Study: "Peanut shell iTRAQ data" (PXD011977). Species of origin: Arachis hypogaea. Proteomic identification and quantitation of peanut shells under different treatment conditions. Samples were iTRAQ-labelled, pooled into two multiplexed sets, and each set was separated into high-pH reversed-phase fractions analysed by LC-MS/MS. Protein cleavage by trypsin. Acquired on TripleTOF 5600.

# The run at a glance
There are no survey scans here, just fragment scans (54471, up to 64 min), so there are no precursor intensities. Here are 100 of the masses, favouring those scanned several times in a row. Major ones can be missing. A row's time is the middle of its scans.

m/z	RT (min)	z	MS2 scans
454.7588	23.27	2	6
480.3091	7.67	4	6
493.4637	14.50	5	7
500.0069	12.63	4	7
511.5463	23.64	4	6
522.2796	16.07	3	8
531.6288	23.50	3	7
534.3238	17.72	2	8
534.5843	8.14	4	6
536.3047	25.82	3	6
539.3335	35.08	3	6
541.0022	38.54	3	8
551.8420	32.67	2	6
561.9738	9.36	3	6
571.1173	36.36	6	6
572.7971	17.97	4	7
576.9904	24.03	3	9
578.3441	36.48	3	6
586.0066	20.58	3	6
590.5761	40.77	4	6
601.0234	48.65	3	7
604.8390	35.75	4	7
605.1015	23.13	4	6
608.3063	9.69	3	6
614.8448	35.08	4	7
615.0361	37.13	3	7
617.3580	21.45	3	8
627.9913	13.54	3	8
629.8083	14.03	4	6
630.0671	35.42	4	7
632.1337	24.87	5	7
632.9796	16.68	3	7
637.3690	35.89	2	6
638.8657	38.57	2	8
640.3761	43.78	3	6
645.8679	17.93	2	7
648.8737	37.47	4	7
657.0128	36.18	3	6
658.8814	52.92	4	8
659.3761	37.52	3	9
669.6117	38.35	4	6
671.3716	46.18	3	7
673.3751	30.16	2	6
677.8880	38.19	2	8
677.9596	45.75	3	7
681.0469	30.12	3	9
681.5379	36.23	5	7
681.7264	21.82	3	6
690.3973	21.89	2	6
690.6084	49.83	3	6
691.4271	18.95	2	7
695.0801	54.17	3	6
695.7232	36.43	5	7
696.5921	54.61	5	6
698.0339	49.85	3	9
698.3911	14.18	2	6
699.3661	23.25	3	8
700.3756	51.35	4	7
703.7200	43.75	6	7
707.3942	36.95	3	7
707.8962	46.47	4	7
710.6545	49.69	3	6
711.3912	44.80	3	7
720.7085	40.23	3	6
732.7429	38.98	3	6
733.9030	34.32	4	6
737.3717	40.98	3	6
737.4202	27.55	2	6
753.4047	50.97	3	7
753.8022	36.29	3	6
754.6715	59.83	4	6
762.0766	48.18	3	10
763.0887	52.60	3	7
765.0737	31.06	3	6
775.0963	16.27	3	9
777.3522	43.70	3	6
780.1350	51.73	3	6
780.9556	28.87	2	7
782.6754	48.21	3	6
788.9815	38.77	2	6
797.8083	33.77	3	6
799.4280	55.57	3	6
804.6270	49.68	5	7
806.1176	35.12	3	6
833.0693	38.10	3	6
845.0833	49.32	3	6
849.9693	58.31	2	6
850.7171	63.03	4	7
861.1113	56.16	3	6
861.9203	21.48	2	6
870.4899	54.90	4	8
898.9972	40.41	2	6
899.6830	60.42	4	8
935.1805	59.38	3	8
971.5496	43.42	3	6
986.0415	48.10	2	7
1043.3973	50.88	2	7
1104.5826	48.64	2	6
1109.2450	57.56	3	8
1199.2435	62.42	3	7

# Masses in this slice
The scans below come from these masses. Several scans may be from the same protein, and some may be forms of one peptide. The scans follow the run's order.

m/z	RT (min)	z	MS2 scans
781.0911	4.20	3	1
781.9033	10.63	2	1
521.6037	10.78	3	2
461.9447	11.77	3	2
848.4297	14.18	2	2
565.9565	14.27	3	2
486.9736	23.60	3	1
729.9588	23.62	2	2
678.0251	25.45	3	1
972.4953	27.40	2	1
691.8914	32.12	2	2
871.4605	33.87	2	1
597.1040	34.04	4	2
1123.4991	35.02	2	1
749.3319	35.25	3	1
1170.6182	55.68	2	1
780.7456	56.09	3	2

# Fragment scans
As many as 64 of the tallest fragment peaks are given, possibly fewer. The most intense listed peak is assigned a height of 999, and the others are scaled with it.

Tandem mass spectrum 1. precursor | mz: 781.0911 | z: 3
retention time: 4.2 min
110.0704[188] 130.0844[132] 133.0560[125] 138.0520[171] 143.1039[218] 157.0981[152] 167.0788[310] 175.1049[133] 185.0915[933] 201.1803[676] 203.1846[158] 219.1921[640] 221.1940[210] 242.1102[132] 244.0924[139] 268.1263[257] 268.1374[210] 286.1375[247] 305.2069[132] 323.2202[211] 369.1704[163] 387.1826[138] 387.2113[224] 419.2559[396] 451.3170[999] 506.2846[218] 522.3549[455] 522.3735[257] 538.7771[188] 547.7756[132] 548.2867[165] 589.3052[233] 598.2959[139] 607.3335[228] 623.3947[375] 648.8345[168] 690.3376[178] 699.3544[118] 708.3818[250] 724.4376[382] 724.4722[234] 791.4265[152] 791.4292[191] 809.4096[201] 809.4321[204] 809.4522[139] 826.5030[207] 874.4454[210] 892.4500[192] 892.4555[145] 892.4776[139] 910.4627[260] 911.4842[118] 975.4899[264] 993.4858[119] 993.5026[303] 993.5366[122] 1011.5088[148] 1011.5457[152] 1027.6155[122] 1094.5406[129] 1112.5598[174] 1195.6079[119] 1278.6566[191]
Peak labels: 451.32 [y1 +K(itraq8)]; 522.35 [y2 +A]; 623.39 [y3 +T]; 724.44 [y4 +T]; 419.26 [b1 +(itraq8)-N]; 506.28 [b2 +S]; 607.33 [b3 +T]; 708.38 [b4 +T]; 809.43 [b5 +T]; 910.46 [b6 +T]; 1011.51 [b7 +T]; 1112.56 [b8 +T]; 791.43 [b5-H2O]; 892.48 [b6-H2O]; 993.50 [b7-H2O]; 1195.61 [b9-H2O]
Likeliest peptide: (itraq8)-NSTTTTTTTTTTTTTAK(itraq8) (confidence 0.99)
Protein: RNA helicase (Ahy_A01g004232, A0A445EVK0)

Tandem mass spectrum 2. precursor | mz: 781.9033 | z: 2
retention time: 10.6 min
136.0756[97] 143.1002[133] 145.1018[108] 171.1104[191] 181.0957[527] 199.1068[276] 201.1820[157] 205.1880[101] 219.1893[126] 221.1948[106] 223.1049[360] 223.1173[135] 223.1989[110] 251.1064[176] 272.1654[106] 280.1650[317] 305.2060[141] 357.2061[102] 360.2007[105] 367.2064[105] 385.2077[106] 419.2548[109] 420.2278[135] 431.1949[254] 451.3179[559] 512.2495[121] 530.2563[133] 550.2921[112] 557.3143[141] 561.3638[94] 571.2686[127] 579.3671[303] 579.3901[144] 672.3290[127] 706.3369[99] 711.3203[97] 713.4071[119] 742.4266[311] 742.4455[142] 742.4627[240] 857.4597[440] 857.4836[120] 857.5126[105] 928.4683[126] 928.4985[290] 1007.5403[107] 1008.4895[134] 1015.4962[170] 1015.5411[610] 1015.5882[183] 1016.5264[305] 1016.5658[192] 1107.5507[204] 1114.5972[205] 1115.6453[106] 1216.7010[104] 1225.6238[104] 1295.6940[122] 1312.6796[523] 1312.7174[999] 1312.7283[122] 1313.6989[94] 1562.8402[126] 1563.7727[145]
Peak labels: 451.32 [y1 +K(itraq8)]; 579.37 [y2 +Q]; 742.45 [y3 +Y]; 857.46 [y4 +D]; 928.50 [y5 +A]; 1015.54 [y6 +S]; 1114.60 [y7 +V]; 1312.72 [y9 +PT]; 251.11 [b2 +SY]; 706.34 [b7]; 561.36 [y2-H2O]; 1295.69 [y9-NH3]; 431.19 [b4-H2O]; 530.26 [b5-H2O]; 223.10 [a2]; 385.21 [internal PTVS]; 571.27 [internal PTVSAD]; 136.08 [imm. Y]
Likeliest peptide: SYPTVSADYQK(itraq8) (confidence 0.99)
Protein: L-ascorbate peroxidase (Ahy_A03g016822, A0A445E4E5)

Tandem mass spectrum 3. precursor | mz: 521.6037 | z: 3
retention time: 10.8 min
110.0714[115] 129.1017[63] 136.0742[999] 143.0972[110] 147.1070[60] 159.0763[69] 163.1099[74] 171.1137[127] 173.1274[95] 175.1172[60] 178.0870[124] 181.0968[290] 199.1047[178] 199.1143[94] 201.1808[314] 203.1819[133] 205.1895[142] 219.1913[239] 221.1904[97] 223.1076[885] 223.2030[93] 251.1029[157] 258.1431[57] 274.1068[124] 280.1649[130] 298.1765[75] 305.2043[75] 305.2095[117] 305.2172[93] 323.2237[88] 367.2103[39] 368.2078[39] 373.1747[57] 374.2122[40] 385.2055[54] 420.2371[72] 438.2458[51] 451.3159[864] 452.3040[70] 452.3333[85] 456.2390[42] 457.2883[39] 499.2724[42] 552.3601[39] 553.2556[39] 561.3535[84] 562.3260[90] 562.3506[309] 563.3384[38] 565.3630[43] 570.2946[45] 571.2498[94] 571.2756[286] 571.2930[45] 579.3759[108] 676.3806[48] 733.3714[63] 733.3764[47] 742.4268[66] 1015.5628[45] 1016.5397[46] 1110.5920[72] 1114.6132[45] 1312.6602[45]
Same neutral mass as scan 2, in a different charge state and at about the same time. The peaks in common include that scan's b2, y1, y2 and y7.
Peak labels: 451.32 [y1 +K(itraq8)]; 579.38 [y2 +Q]; 742.43 [y3 +Y]; 1114.61 [y7]; 251.10 [b2 +SY]; 562.35 [y2-NH3]; 420.24 [y4-H2O(2+)]; 456.24 [y5-NH3(2+)]; 499.27 [y6-H2O(2+)]; 223.11 [a2]; 159.08 [internal SA]; 258.14 [internal VSA]; 280.16 [internal PTV-H2O]; 298.18 [internal PTV]; 385.21 [internal PTVS]; 571.28 [internal PTVSAD]; 136.07 [imm. Y]; 305.21 [intact tag]
Likeliest peptide: SYPTVSADYQK(itraq8) (confidence 0.99)
Protein: L-ascorbate peroxidase (Ahy_A03g016822, A0A445E4E5)

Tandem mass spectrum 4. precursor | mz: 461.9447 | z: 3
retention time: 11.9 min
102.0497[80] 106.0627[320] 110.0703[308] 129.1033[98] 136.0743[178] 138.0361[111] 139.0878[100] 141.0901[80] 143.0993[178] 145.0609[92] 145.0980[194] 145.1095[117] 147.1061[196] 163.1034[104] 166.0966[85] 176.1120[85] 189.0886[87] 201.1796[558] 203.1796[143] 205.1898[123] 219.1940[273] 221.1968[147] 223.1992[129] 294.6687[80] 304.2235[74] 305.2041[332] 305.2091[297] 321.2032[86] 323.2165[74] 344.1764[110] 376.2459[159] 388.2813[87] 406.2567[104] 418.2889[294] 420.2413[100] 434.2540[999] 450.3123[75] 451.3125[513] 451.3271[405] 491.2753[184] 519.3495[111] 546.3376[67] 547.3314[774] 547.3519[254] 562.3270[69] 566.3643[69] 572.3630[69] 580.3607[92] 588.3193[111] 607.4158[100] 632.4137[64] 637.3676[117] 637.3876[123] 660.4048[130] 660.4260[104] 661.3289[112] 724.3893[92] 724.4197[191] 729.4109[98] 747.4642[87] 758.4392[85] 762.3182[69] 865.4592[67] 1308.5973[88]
Peak labels: 451.31 [y1 +K(itraq8)]; 580.36 [y2 +E]; 637.39 [y3 +G]; 724.42 [y4 +S]; 434.25 [b1 +(itraq8)-E]; 547.33 [b2 +L]; 660.43 [b3 +L]; 747.46 [b4 +S]; 406.26 [a1]; 519.35 [a2]
Likeliest peptide: (itraq8)-ELLSGEK(itraq8) (confidence 0.90)
Protein: L-ascorbate peroxidase (Ahy_A03g016822, A0A445E4E5)

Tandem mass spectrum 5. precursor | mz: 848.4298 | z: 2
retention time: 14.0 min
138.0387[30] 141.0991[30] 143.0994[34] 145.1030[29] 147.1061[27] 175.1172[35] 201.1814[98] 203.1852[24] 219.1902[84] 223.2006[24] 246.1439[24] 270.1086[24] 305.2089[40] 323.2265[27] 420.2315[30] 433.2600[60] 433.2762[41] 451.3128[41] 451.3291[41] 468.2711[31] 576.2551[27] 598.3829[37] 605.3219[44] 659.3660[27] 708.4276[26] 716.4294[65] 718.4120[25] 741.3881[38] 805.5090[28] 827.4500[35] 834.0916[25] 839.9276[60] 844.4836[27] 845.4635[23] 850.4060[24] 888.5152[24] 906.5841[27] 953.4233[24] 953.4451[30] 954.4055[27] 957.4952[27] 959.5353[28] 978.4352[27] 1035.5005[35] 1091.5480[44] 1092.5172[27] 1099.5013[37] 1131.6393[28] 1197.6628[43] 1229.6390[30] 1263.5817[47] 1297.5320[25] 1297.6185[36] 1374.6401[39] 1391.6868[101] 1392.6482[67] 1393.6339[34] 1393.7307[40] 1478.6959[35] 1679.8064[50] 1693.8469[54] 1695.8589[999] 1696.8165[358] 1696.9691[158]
Peak labels: 175.12 [y1 +R]; 978.44 [y8]; 1091.55 [y9 +I]; 1263.58 [y11 +GD]; 433.28 [b1 +(itraq8)-Q]; 605.32 [b3 +GD]; 718.41 [b4 +I]; 1035.50 [b7 +EMG]; 839.93 [precursor-NH3(2+)]; 1695.86 [precursor]
Likeliest peptide: (itraq8)-QGDIEMGMQVQR (confidence 0.90)
Protein: t-SNARE coiled-coil homology domain-containing protein (Ahy_B08g093737, A0A444Y6V3)

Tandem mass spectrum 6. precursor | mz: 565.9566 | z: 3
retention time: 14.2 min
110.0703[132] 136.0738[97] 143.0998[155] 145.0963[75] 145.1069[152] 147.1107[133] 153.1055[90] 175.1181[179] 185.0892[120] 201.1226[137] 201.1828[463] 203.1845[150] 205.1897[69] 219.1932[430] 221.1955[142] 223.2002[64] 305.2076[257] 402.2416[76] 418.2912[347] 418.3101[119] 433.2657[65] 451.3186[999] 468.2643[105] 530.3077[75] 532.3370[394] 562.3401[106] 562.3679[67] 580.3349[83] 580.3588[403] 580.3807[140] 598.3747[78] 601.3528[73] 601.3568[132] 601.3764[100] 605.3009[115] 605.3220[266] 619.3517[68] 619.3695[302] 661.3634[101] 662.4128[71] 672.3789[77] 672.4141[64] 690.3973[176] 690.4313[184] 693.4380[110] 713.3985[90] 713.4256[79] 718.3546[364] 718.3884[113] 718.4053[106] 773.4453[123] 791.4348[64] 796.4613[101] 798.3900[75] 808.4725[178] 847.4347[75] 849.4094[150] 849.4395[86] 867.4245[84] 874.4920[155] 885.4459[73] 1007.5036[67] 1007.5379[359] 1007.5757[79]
The same neutral mass as scan 5, in a different charge state and at about the same time. Recurring here: that scan's b1, b3, b4 and y1.
Peak labels: 175.12 [y1 +R]; 402.24 [y3 +VQ]; 530.31 [y4 +Q]; 718.35 [y6 +GM]; 849.41 [y7 +M]; 433.27 [b1 +(itraq8)-Q]; 605.32 [b3 +GD]; 718.41 [b4 +I]; 847.43 [b5 +E]
Likeliest peptide: (itraq8)-QGDIEMGMQVQR (confidence 0.90)
Protein: t-SNARE coiled-coil homology domain-containing protein (Ahy_B08g093737, A0A444Y6V3)

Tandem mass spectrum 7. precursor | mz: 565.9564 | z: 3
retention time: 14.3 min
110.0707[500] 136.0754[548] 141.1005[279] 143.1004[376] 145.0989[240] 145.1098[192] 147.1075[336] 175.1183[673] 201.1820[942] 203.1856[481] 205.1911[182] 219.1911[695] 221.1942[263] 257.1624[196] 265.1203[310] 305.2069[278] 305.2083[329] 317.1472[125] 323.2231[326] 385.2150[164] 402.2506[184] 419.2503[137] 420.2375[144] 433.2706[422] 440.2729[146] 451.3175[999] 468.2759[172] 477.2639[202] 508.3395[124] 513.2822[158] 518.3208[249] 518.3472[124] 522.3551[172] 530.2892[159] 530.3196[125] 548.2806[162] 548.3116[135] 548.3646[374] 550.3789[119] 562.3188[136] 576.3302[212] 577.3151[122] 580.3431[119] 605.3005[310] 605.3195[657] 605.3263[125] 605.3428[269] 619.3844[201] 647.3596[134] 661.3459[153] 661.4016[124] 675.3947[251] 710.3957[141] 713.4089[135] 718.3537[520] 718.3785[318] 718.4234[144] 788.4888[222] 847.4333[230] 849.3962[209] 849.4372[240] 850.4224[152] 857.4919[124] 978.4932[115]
Same precursor as scan 6 and at about the same time. The peaks in common include that scan's b1, b3, b5, y1, y3 and y7.
Peak labels: 175.12 [y1 +R]; 402.25 [y3 +VQ]; 661.35 [y5 +MQ]; 718.38 [y6 +G]; 849.40 [y7 +M]; 433.27 [b1 +(itraq8)-Q]; 605.32 [b3 +GD]; 847.43 [b5 +IE]; 978.49 [b6 +M]; 385.22 [y3-NH3]; 513.28 [y4-NH3]; 577.32 [a3]
Likeliest peptide: (itraq8)-QGDIEMGMQVQR (confidence 0.99)
Protein: t-SNARE coiled-coil homology domain-containing protein (Ahy_B08g093737, A0A444Y6V3)

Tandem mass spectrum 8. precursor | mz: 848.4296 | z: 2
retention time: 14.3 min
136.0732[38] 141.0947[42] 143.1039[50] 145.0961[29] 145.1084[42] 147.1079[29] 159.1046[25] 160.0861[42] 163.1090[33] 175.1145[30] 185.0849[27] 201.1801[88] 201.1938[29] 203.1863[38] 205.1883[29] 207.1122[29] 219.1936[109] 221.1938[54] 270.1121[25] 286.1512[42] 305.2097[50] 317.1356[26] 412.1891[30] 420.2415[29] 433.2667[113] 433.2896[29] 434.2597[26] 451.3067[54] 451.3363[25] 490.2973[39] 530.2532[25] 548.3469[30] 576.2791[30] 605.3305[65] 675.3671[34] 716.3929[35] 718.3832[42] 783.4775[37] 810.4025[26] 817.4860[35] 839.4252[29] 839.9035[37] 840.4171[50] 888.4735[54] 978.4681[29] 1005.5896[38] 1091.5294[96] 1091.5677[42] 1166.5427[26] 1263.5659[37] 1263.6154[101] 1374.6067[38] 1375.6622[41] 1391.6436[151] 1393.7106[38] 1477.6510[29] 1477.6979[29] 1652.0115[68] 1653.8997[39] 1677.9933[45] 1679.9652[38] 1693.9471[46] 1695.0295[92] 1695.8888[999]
The same precursor as scan 5 and at about the same time. The peaks in common include that scan's b1, b3, y9 and y11.
Peak labels: 1091.53 [y9]; 1263.57 [y11 +GD]; 433.27 [b1 +(itraq8)-Q]; 490.30 [b2 +G]; 605.33 [b3 +D]; 978.47 [b6 +IEM]; 1166.54 [b8 +GM]; 286.15 [y2-NH3]; 1375.66 [b10-H2O]; 839.43 [precursor-H2O(2+)]; 839.90 [precursor-NH3(2+)]; 305.21 [intact tag]
Likeliest peptide: (itraq8)-QGDIEMGMQVQR (confidence 0.90)
Protein: t-SNARE coiled-coil homology domain-containing protein (Ahy_B08g093737, A0A444Y6V3)

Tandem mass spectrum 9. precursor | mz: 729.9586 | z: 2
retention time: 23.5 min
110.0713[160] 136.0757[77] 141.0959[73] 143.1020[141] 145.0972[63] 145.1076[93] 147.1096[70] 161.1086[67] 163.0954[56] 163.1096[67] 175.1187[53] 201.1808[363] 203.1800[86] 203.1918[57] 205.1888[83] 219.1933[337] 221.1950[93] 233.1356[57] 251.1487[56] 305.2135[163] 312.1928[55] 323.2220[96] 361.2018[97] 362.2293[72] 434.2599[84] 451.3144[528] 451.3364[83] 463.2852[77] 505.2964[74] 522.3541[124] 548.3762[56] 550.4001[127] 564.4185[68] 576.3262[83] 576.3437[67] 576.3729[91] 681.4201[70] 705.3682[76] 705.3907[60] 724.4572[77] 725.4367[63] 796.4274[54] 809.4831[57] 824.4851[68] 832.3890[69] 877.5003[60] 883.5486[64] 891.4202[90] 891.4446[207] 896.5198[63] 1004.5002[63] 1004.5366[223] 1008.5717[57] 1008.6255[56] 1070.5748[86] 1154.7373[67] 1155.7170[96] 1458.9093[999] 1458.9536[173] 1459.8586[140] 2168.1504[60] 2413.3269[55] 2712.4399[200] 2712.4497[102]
Peak labels: 451.31 [y1 +K(itraq8)]; 883.55 [y5]; 362.23 [b1 +(itraq8)-G]; 463.29 [b2 +T]; 576.37 [b3 +L]; 824.49 [b5 +FT]; 877.50 [b6-H2O]; 548.38 [a3]; 1458.91 [precursor]; 305.21 [intact tag]
Likeliest peptide: (itraq8)-GTLFTAIK(itraq8) (confidence 0.90)
Protein: Thylakoid lumenal 29 kDa protein, chloroplastic (Ahy_B07g086175, A0A444Y967)
Probable co-eluting peptide: (itraq8)-EAAEEGLISSSQMVK(itraq8)/3 at m/z 729.73, with 576.33 [b3]; 705.37 [b4]; 809.48 [y4]; 896.52 [y5]; 1070.57 [y7]

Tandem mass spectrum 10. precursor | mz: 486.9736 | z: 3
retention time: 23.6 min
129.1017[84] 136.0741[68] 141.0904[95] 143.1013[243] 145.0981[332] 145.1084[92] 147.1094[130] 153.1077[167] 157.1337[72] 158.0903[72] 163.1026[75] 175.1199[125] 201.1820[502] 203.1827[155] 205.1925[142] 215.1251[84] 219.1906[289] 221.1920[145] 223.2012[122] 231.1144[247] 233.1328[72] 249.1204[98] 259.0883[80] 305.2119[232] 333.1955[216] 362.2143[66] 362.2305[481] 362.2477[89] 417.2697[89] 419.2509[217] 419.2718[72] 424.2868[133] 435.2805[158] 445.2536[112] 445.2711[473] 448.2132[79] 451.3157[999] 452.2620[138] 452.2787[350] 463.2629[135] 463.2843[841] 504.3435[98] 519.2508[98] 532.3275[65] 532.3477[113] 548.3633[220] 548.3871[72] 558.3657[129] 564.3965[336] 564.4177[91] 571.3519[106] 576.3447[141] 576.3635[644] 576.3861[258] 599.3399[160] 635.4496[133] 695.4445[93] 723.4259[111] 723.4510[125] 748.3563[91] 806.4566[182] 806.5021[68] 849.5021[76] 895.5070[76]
Same neutral mass as scan 9, in a different charge state and at about the same time. Shared peaks include that scan's b1, b2, b3 and y1.
Peak labels: 451.32 [y1 +K(itraq8)]; 564.40 [y2 +I]; 635.45 [y3 +A]; 362.23 [b1 +(itraq8)-G]; 463.28 [b2 +T]; 576.36 [b3 +L]; 723.43 [b4 +F]; 895.51 [b6 +TA]; 445.27 [b2-H2O]; 806.46 [b5-H2O]; 435.28 [a2]; 548.36 [a3]; 249.12 [internal FT]; 305.21 [intact tag]
Likeliest peptide: (itraq8)-GTLFTAIK(itraq8) (confidence 0.99)
Protein: Thylakoid lumenal 29 kDa protein, chloroplastic (Ahy_B07g086175, A0A444Y967)

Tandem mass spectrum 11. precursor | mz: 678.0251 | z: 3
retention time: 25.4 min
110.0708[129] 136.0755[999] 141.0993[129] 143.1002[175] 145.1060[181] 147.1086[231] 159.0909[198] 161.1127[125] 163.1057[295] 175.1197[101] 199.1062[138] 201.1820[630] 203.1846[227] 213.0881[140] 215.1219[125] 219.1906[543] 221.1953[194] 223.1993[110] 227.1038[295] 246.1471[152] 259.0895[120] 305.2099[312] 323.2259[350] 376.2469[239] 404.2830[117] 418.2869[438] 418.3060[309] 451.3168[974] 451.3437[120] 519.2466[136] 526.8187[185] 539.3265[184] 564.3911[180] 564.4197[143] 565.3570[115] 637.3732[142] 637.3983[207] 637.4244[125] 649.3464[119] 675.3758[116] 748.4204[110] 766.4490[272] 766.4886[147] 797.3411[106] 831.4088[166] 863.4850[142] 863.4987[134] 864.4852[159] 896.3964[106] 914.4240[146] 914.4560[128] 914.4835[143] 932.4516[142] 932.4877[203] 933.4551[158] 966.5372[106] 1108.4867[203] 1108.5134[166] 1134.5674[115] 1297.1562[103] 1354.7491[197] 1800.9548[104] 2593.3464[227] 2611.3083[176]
Peak labels: nothing assigned
Likeliest peptide: unknown

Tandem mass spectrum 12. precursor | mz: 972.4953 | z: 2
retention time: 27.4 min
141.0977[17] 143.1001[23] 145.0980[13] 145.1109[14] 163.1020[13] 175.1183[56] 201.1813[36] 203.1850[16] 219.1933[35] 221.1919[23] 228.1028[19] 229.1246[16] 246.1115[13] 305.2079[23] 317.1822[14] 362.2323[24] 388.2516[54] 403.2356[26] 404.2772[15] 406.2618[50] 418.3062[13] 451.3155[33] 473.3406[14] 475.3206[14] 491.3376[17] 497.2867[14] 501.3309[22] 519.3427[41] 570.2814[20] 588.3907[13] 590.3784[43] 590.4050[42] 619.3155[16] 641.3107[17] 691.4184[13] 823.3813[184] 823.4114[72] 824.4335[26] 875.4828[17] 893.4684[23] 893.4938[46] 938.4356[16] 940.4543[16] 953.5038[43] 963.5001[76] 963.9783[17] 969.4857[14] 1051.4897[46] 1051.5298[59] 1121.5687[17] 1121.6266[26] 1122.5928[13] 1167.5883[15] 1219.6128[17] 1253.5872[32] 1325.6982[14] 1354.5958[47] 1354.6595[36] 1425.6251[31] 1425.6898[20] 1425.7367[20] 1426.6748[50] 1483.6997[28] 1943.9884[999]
Peak labels: 175.12 [y1 +R]; 403.24 [y3 +VE]; 619.32 [y5 +SE]; 823.38 [y7 +GF]; 938.44 [y8 +D]; 1051.49 [y9 +L]; 1253.59 [y11 +SD]; 1354.60 [y12 +T]; 1425.63 [y13 +A]; 406.26 [b1 +(itraq8)-T]; 519.34 [b2 +L]; 590.38 [b3 +A]; 691.42 [b4 +T]; 893.49 [b6 +SD]; 1325.70 [b10]; 501.33 [b2-H2O]; 875.48 [b6-H2O]; 963.50 [precursor-H2O(2+)]; 963.98 [precursor-NH3(2+)]; 1943.99 [precursor]
Likeliest peptide: (itraq8)-TLATSDLDGFSEVER (confidence 0.99)
Protein: ATP-dependent DNA helicase (Ahy_B09g095816, A0A444XH38)

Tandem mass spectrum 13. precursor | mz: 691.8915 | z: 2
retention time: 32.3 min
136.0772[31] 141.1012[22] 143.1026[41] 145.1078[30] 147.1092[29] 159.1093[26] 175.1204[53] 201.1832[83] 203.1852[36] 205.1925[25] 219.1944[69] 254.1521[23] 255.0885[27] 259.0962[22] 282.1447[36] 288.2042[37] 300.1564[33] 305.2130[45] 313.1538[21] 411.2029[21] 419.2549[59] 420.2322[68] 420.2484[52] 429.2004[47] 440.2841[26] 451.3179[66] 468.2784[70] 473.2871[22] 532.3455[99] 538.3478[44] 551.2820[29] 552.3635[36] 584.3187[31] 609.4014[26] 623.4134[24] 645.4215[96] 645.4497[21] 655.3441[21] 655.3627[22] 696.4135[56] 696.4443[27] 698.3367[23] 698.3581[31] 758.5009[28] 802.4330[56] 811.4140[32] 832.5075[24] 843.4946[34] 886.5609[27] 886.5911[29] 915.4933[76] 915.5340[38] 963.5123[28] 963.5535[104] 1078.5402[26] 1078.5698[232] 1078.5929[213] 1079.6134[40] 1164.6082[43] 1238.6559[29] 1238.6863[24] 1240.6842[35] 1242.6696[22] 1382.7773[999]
Peak labels: 175.12 [y1 +R]; 288.20 [y2 +I]; 473.29 [y4 +AN]; 832.51 [y7 +FLV]; 963.55 [y8 +M]; 420.25 [b1 +(itraq8)-D]; 551.28 [b2 +M]; 698.36 [b3 +F]; 1078.57 [b7-NH3]; 1382.78 [precursor]; 305.21 [intact tag]
Likeliest peptide: (itraq8)-DMFLVANIR (confidence 0.90)
Protein: RNA helicase (Ahy_A01g004232, A0A445EVK0)

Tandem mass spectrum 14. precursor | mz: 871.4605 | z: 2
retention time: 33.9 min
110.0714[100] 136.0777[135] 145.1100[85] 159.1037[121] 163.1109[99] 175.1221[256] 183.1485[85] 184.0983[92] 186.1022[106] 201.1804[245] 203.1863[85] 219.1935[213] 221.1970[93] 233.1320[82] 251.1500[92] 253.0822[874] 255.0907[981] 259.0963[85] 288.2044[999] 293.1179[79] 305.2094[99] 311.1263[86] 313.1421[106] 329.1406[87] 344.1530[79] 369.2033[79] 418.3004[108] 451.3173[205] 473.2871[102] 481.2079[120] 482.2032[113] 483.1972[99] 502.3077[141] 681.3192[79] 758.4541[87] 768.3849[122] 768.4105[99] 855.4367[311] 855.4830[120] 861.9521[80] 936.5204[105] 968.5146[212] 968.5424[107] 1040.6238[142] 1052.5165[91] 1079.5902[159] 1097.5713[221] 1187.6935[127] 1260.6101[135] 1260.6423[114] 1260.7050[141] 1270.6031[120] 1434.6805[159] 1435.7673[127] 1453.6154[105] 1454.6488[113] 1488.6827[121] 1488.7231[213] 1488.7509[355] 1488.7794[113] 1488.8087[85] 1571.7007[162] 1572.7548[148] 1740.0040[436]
Peak labels: nothing assigned
Likeliest peptide: not identified

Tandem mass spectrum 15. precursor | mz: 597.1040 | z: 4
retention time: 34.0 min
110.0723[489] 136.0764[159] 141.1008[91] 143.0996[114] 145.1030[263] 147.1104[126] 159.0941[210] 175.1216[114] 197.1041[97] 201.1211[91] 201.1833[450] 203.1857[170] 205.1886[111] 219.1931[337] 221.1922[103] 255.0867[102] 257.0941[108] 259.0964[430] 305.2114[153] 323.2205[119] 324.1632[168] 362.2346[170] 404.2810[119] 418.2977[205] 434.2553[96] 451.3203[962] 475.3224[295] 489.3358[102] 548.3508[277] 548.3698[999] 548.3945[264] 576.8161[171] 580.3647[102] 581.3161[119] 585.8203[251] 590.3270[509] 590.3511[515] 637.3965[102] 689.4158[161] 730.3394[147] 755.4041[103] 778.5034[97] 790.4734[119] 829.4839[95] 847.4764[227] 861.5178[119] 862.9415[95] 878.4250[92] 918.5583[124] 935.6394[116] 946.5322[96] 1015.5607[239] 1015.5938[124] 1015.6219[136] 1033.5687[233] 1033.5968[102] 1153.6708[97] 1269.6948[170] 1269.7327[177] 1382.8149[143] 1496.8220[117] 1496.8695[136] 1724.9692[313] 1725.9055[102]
Peak labels: 451.32 [y1 +K(itraq8)]; 548.37 [y2 +P]; 362.23 [b1 +(itraq8)-G]; 475.32 [b2 +L]; 590.35 [b3 +D]; 689.42 [b4 +V]; 790.47 [b5 +T]; 847.48 [b6 +G]; 946.53 [b7 +V]; 1033.60 [b8 +S]; 585.82 [b9(2+) +H]; 1269.69 [b10 +V]; 1382.81 [b11 +I]; 1496.82 [b12 +N]; 1724.97 [b14 +LD]; 829.48 [b6-H2O]; 1015.56 [b8-H2O]; 576.82 [b9-H2O(2+)]; 918.56 [a7]; 110.07 [imm. H]; 305.21 [intact tag]
Likeliest peptide: (itraq8)-GLDVTGVSHVINLDLPK(itraq8) (confidence 0.99)
Protein: RNA helicase (Ahy_A01g004232, A0A445EVK0)

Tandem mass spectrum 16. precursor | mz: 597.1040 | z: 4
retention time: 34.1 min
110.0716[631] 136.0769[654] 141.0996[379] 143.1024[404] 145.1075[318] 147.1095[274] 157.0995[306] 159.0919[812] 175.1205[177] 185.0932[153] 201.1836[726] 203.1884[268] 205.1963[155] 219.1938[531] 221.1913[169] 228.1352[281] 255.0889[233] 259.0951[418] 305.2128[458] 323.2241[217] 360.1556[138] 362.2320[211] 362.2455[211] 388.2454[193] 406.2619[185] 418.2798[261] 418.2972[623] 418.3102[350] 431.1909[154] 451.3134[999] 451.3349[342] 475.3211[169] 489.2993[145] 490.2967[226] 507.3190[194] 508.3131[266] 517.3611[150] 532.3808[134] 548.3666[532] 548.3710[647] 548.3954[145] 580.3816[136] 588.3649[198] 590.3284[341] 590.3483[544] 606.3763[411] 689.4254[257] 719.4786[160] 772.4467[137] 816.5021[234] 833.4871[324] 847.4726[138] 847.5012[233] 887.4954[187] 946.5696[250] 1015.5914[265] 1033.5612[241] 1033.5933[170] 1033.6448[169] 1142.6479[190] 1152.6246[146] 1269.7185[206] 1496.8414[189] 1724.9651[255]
The same precursor as scan 15 and at about the same time. Shared peaks include that scan's b4, b6, b8, b10, b12, b14, y1 and y2.
Peak labels: 451.31 [y1 +K(itraq8)]; 548.37 [y2 +P]; 362.23 [b1 +(itraq8)-G]; 475.32 [b2 +L]; 590.35 [b3 +D]; 689.43 [b4 +V]; 847.47 [b6 +TG]; 946.57 [b7 +V]; 1033.59 [b8 +S]; 1269.72 [b10 +HV]; 1496.84 [b12 +IN]; 1724.97 [b14 +LD]; 772.45 [b5-H2O]; 1015.59 [b8-H2O]; 1152.62 [b9-H2O]; 110.07 [imm. H]; 305.21 [intact tag]
Likeliest peptide: (itraq8)-GLDVTGVSHVINLDLPK(itraq8) (confidence 0.99)
Protein: RNA helicase (Ahy_A01g004232, A0A445EVK0)

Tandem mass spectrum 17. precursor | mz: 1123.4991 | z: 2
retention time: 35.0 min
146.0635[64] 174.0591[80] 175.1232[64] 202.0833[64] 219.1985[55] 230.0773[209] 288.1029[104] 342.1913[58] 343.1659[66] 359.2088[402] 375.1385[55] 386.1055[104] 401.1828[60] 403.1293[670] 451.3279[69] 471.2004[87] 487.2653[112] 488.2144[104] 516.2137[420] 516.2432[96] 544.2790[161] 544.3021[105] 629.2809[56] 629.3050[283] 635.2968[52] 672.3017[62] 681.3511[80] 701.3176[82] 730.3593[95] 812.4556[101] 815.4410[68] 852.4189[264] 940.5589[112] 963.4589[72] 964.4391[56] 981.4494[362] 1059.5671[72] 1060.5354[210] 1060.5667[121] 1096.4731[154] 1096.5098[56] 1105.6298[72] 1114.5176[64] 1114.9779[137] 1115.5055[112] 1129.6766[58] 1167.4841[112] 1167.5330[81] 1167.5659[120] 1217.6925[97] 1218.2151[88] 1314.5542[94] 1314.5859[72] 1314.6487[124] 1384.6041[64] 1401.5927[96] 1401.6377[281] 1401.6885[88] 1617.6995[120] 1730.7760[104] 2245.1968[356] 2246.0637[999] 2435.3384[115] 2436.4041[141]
Peak labels: 175.12 [y1 +R]; 359.21 [y3 +PS]; 487.27 [y4 +Q]; 544.28 [y5 +G]; 681.35 [y6 +H]; 852.42 [y8 +GN]; 981.45 [y9 +E]; 1096.47 [y10 +D]; 1167.53 [y11 +A]; 1314.59 [y12 +F]; 1401.59 [y13 +S]; 701.32 [y13(2+)]; 1617.70 [y15 +TD]; 1730.78 [y16 +L]; 174.06 [b1 +(ac)-M]; 288.10 [b2 +N]; 403.13 [b3 +D]; 516.21 [b4 +L]; 629.31 [b5 +L]; 730.36 [b6 +T]; 963.46 [y9-H2O]; 964.44 [y9-NH3]; 1384.60 [y13-NH3]; 386.11 [b3-NH3]; 146.06 [a1]; 375.14 [a3]; 1114.98 [precursor-NH3(2+)]; 202.08 [internal ND-CO]; 230.08 [internal ND]; 343.17 [internal NDL]
Likeliest peptide: (ac)-MNDLLTDSFADEGNHGQPSR (confidence 0.99)
Protein: t-SNARE coiled-coil homology domain-containing protein (Ahy_B08g093737, A0A444Y6V3)

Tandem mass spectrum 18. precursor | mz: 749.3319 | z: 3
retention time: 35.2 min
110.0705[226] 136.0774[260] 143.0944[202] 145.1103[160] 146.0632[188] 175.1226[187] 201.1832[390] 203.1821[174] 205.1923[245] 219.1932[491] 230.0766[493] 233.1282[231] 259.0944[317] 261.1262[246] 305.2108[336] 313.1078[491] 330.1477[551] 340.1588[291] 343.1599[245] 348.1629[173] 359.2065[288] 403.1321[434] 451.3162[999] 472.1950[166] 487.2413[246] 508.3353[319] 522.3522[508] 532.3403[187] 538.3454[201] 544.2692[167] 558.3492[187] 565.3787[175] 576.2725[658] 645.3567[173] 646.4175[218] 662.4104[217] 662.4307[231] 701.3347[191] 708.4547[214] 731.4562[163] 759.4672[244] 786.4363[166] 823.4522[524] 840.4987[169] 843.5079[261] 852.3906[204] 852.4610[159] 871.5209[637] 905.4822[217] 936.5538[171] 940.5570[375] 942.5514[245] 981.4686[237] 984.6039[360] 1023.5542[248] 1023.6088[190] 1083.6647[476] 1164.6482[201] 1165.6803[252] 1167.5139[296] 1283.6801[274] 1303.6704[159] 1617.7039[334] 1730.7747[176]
Same neutral mass as scan 17, at another charge and at about the same time. Recurring here: that scan's b3, y1, y3, y9, y11, y15 and y16.
Peak labels: 175.12 [y1 +R]; 359.21 [y3 +PS]; 852.39 [y8]; 981.47 [y9 +E]; 1167.51 [y11 +AD]; 1617.70 [y15]; 1730.77 [y16 +L]; 403.13 [b3 +(ac)-MND]; 146.06 [a1]; 110.07 [imm. H]
Likeliest peptide: (ac)-MNDLLTDSFADEGNHGQPSR (confidence 0.90)
Protein: t-SNARE coiled-coil homology domain-containing protein (Ahy_B08g093737, A0A444Y6V3)

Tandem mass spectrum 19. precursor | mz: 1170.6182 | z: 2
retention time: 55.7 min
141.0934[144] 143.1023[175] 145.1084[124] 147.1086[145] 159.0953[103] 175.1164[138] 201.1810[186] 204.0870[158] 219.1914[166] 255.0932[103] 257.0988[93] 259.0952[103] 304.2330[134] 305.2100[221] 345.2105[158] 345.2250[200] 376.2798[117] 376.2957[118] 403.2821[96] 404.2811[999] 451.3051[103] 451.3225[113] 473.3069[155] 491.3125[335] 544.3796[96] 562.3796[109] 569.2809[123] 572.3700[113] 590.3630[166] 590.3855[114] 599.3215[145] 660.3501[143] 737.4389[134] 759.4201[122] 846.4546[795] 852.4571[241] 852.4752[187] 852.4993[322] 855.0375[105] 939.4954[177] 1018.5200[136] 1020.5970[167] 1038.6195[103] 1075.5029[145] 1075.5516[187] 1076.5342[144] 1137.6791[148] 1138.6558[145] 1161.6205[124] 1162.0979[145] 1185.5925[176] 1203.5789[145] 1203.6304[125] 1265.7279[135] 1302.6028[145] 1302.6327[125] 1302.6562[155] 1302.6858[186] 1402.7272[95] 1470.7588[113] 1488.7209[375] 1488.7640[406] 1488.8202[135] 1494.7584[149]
Peak labels: 175.12 [y1 +R]; 345.23 [y3 +GL]; 660.35 [y5 +WE]; 759.42 [y6 +V]; 846.45 [y7 +S]; 1075.50 [y10 +GGD]; 1203.58 [y11 +Q]; 1302.63 [y12 +V]; 1488.76 [y14 +SV]; 404.28 [b1 +(itraq8)-V]; 491.31 [b2 +S]; 590.39 [b3 +V]; 737.44 [b4 +F]; 852.48 [b5 +D]; 939.50 [b6 +S]; 1265.73 [b9 +VVQ]; 1494.76 [b12 +GGD]; 1470.76 [y14-H2O]; 473.31 [b2-H2O]; 572.37 [b3-H2O]; 376.28 [a1]; 562.38 [a3]; 1161.62 [precursor-H2O(2+)]; 1162.10 [precursor-NH3(2+)]; 305.21 [intact tag]
Likeliest peptide: (itraq8)-VSVFDSVVQGGDSVWEGLR (confidence 0.99)
Protein: FAM86 N-terminal domain-containing protein (Ahy_A06g027425, A0A445CNL7)

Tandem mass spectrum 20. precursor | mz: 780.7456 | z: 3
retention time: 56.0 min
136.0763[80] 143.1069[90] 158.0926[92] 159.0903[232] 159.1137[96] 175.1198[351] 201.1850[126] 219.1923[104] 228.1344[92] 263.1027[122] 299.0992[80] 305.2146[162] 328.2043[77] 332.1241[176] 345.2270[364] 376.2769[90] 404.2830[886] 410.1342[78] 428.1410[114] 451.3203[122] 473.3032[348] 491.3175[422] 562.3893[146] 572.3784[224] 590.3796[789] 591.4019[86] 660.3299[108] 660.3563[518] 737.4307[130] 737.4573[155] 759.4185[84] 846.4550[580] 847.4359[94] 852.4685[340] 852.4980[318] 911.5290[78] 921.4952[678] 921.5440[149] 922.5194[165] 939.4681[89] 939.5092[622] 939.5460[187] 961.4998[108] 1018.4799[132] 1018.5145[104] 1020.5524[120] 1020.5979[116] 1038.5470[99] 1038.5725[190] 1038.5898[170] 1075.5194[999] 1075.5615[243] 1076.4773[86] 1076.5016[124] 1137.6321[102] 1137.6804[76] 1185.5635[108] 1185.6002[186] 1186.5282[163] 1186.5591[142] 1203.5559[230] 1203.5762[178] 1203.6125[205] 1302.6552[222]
Same neutral mass as scan 19, in a different charge state and at about the same time. The peaks in common include that scan's y1, y3, y5, y6, y7, y10, y11 and y12.
Peak labels: 175.12 [y1 +R]; 345.23 [y3 +GL]; 660.36 [y5 +WE]; 759.42 [y6 +V]; 846.46 [y7 +S]; 1018.48 [y9 +GD]; 1075.52 [y10 +G]; 1203.58 [y11 +Q]; 1302.66 [y12 +V]; 404.28 [b1 +(itraq8)-V]; 491.32 [b2 +S]; 590.38 [b3 +V]; 737.46 [b4 +F]; 852.47 [b5 +D]; 939.51 [b6 +S]; 1038.57 [b7 +V]; 1137.63 [b8 +V]; 158.09 [y1-NH3]; 328.20 [y3-NH3]; 1185.56 [y11-H2O]; 1186.56 [y11-NH3]; 473.30 [b2-H2O]; 572.38 [b3-H2O]; 921.50 [b6-H2O]; 1020.55 [b7-H2O]; 562.39 [a3]; 228.13 [internal VQ]; 263.10 [internal FD]; 159.09 [imm. W]; 305.21 [intact tag]
Likeliest peptide: (itraq8)-VSVFDSVVQGGDSVWEGLR (confidence 0.99)
Protein: FAM86 N-terminal domain-containing protein (Ahy_A06g027425, A0A445CNL7)

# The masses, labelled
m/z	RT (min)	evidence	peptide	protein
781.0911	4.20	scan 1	(itraq8)-NSTTTTTTTTTTTTTAK(itraq8)	RNA helicase (A0A445EVK0)
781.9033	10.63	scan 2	SYPTVSADYQK(itraq8)	L-ascorbate peroxidase (A0A445E4E5)
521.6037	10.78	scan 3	SYPTVSADYQK(itraq8)	L-ascorbate peroxidase (A0A445E4E5)
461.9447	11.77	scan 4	(itraq8)-ELLSGEK(itraq8)	L-ascorbate peroxidase (A0A445E4E5)
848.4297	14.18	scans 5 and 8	(itraq8)-QGDIEMGMQVQR	t-SNARE coiled-coil homology domain-containing protein (A0A444Y6V3)
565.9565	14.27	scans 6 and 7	(itraq8)-QGDIEMGMQVQR	t-SNARE coiled-coil homology domain-containing protein (A0A444Y6V3)
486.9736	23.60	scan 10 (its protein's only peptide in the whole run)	(itraq8)-GTLFTAIK(itraq8)	Thylakoid lumenal 29 kDa protein, chloroplastic (A0A444Y967) (rests on one peptide)
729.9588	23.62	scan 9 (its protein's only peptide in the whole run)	(itraq8)-GTLFTAIK(itraq8)	Thylakoid lumenal 29 kDa protein, chloroplastic (A0A444Y967) (rests on one peptide)
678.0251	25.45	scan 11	unassigned	-
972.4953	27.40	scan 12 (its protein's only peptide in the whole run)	(itraq8)-TLATSDLDGFSEVER	ATP-dependent DNA helicase (A0A444XH38) (rests on one peptide)
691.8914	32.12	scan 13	(itraq8)-DMFLVANIR	RNA helicase (A0A445EVK0)
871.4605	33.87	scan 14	unassigned	-
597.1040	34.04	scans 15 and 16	(itraq8)-GLDVTGVSHVINLDLPK(itraq8)	RNA helicase (A0A445EVK0)
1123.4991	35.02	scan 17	(ac)-MNDLLTDSFADEGNHGQPSR	t-SNARE coiled-coil homology domain-containing protein (A0A444Y6V3)
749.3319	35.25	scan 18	(ac)-MNDLLTDSFADEGNHGQPSR	t-SNARE coiled-coil homology domain-containing protein (A0A444Y6V3)
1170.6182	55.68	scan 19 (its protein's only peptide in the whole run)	(itraq8)-VSVFDSVVQGGDSVWEGLR	FAM86 N-terminal domain-containing protein (A0A445CNL7) (rests on one peptide)
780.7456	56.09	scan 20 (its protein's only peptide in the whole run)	(itraq8)-VSVFDSVVQGGDSVWEGLR	FAM86 N-terminal domain-containing protein (A0A445CNL7) (rests on one peptide)

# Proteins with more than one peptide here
- Scans 1, 13, 15 and 16: 3 peptides of RNA helicase (Ahy_A01g004232, A0A445EVK0). These scans cover residues 10-26, 467-483 and 512-520 of its 596 residues.
- Scans 2, 3 and 4: 2 peptides of L-ascorbate peroxidase (Ahy_A03g016822, A0A445E4E5). These scans cover residues 4-14 and 193-199 of its 357 residues.
- Scans 5, 6, 7, 8, 17 and 18: 2 peptides of t-SNARE coiled-coil homology domain-containing protein (Ahy_B08g093737, A0A444Y6V3). These scans cover residues 1-32 of its 358 residues.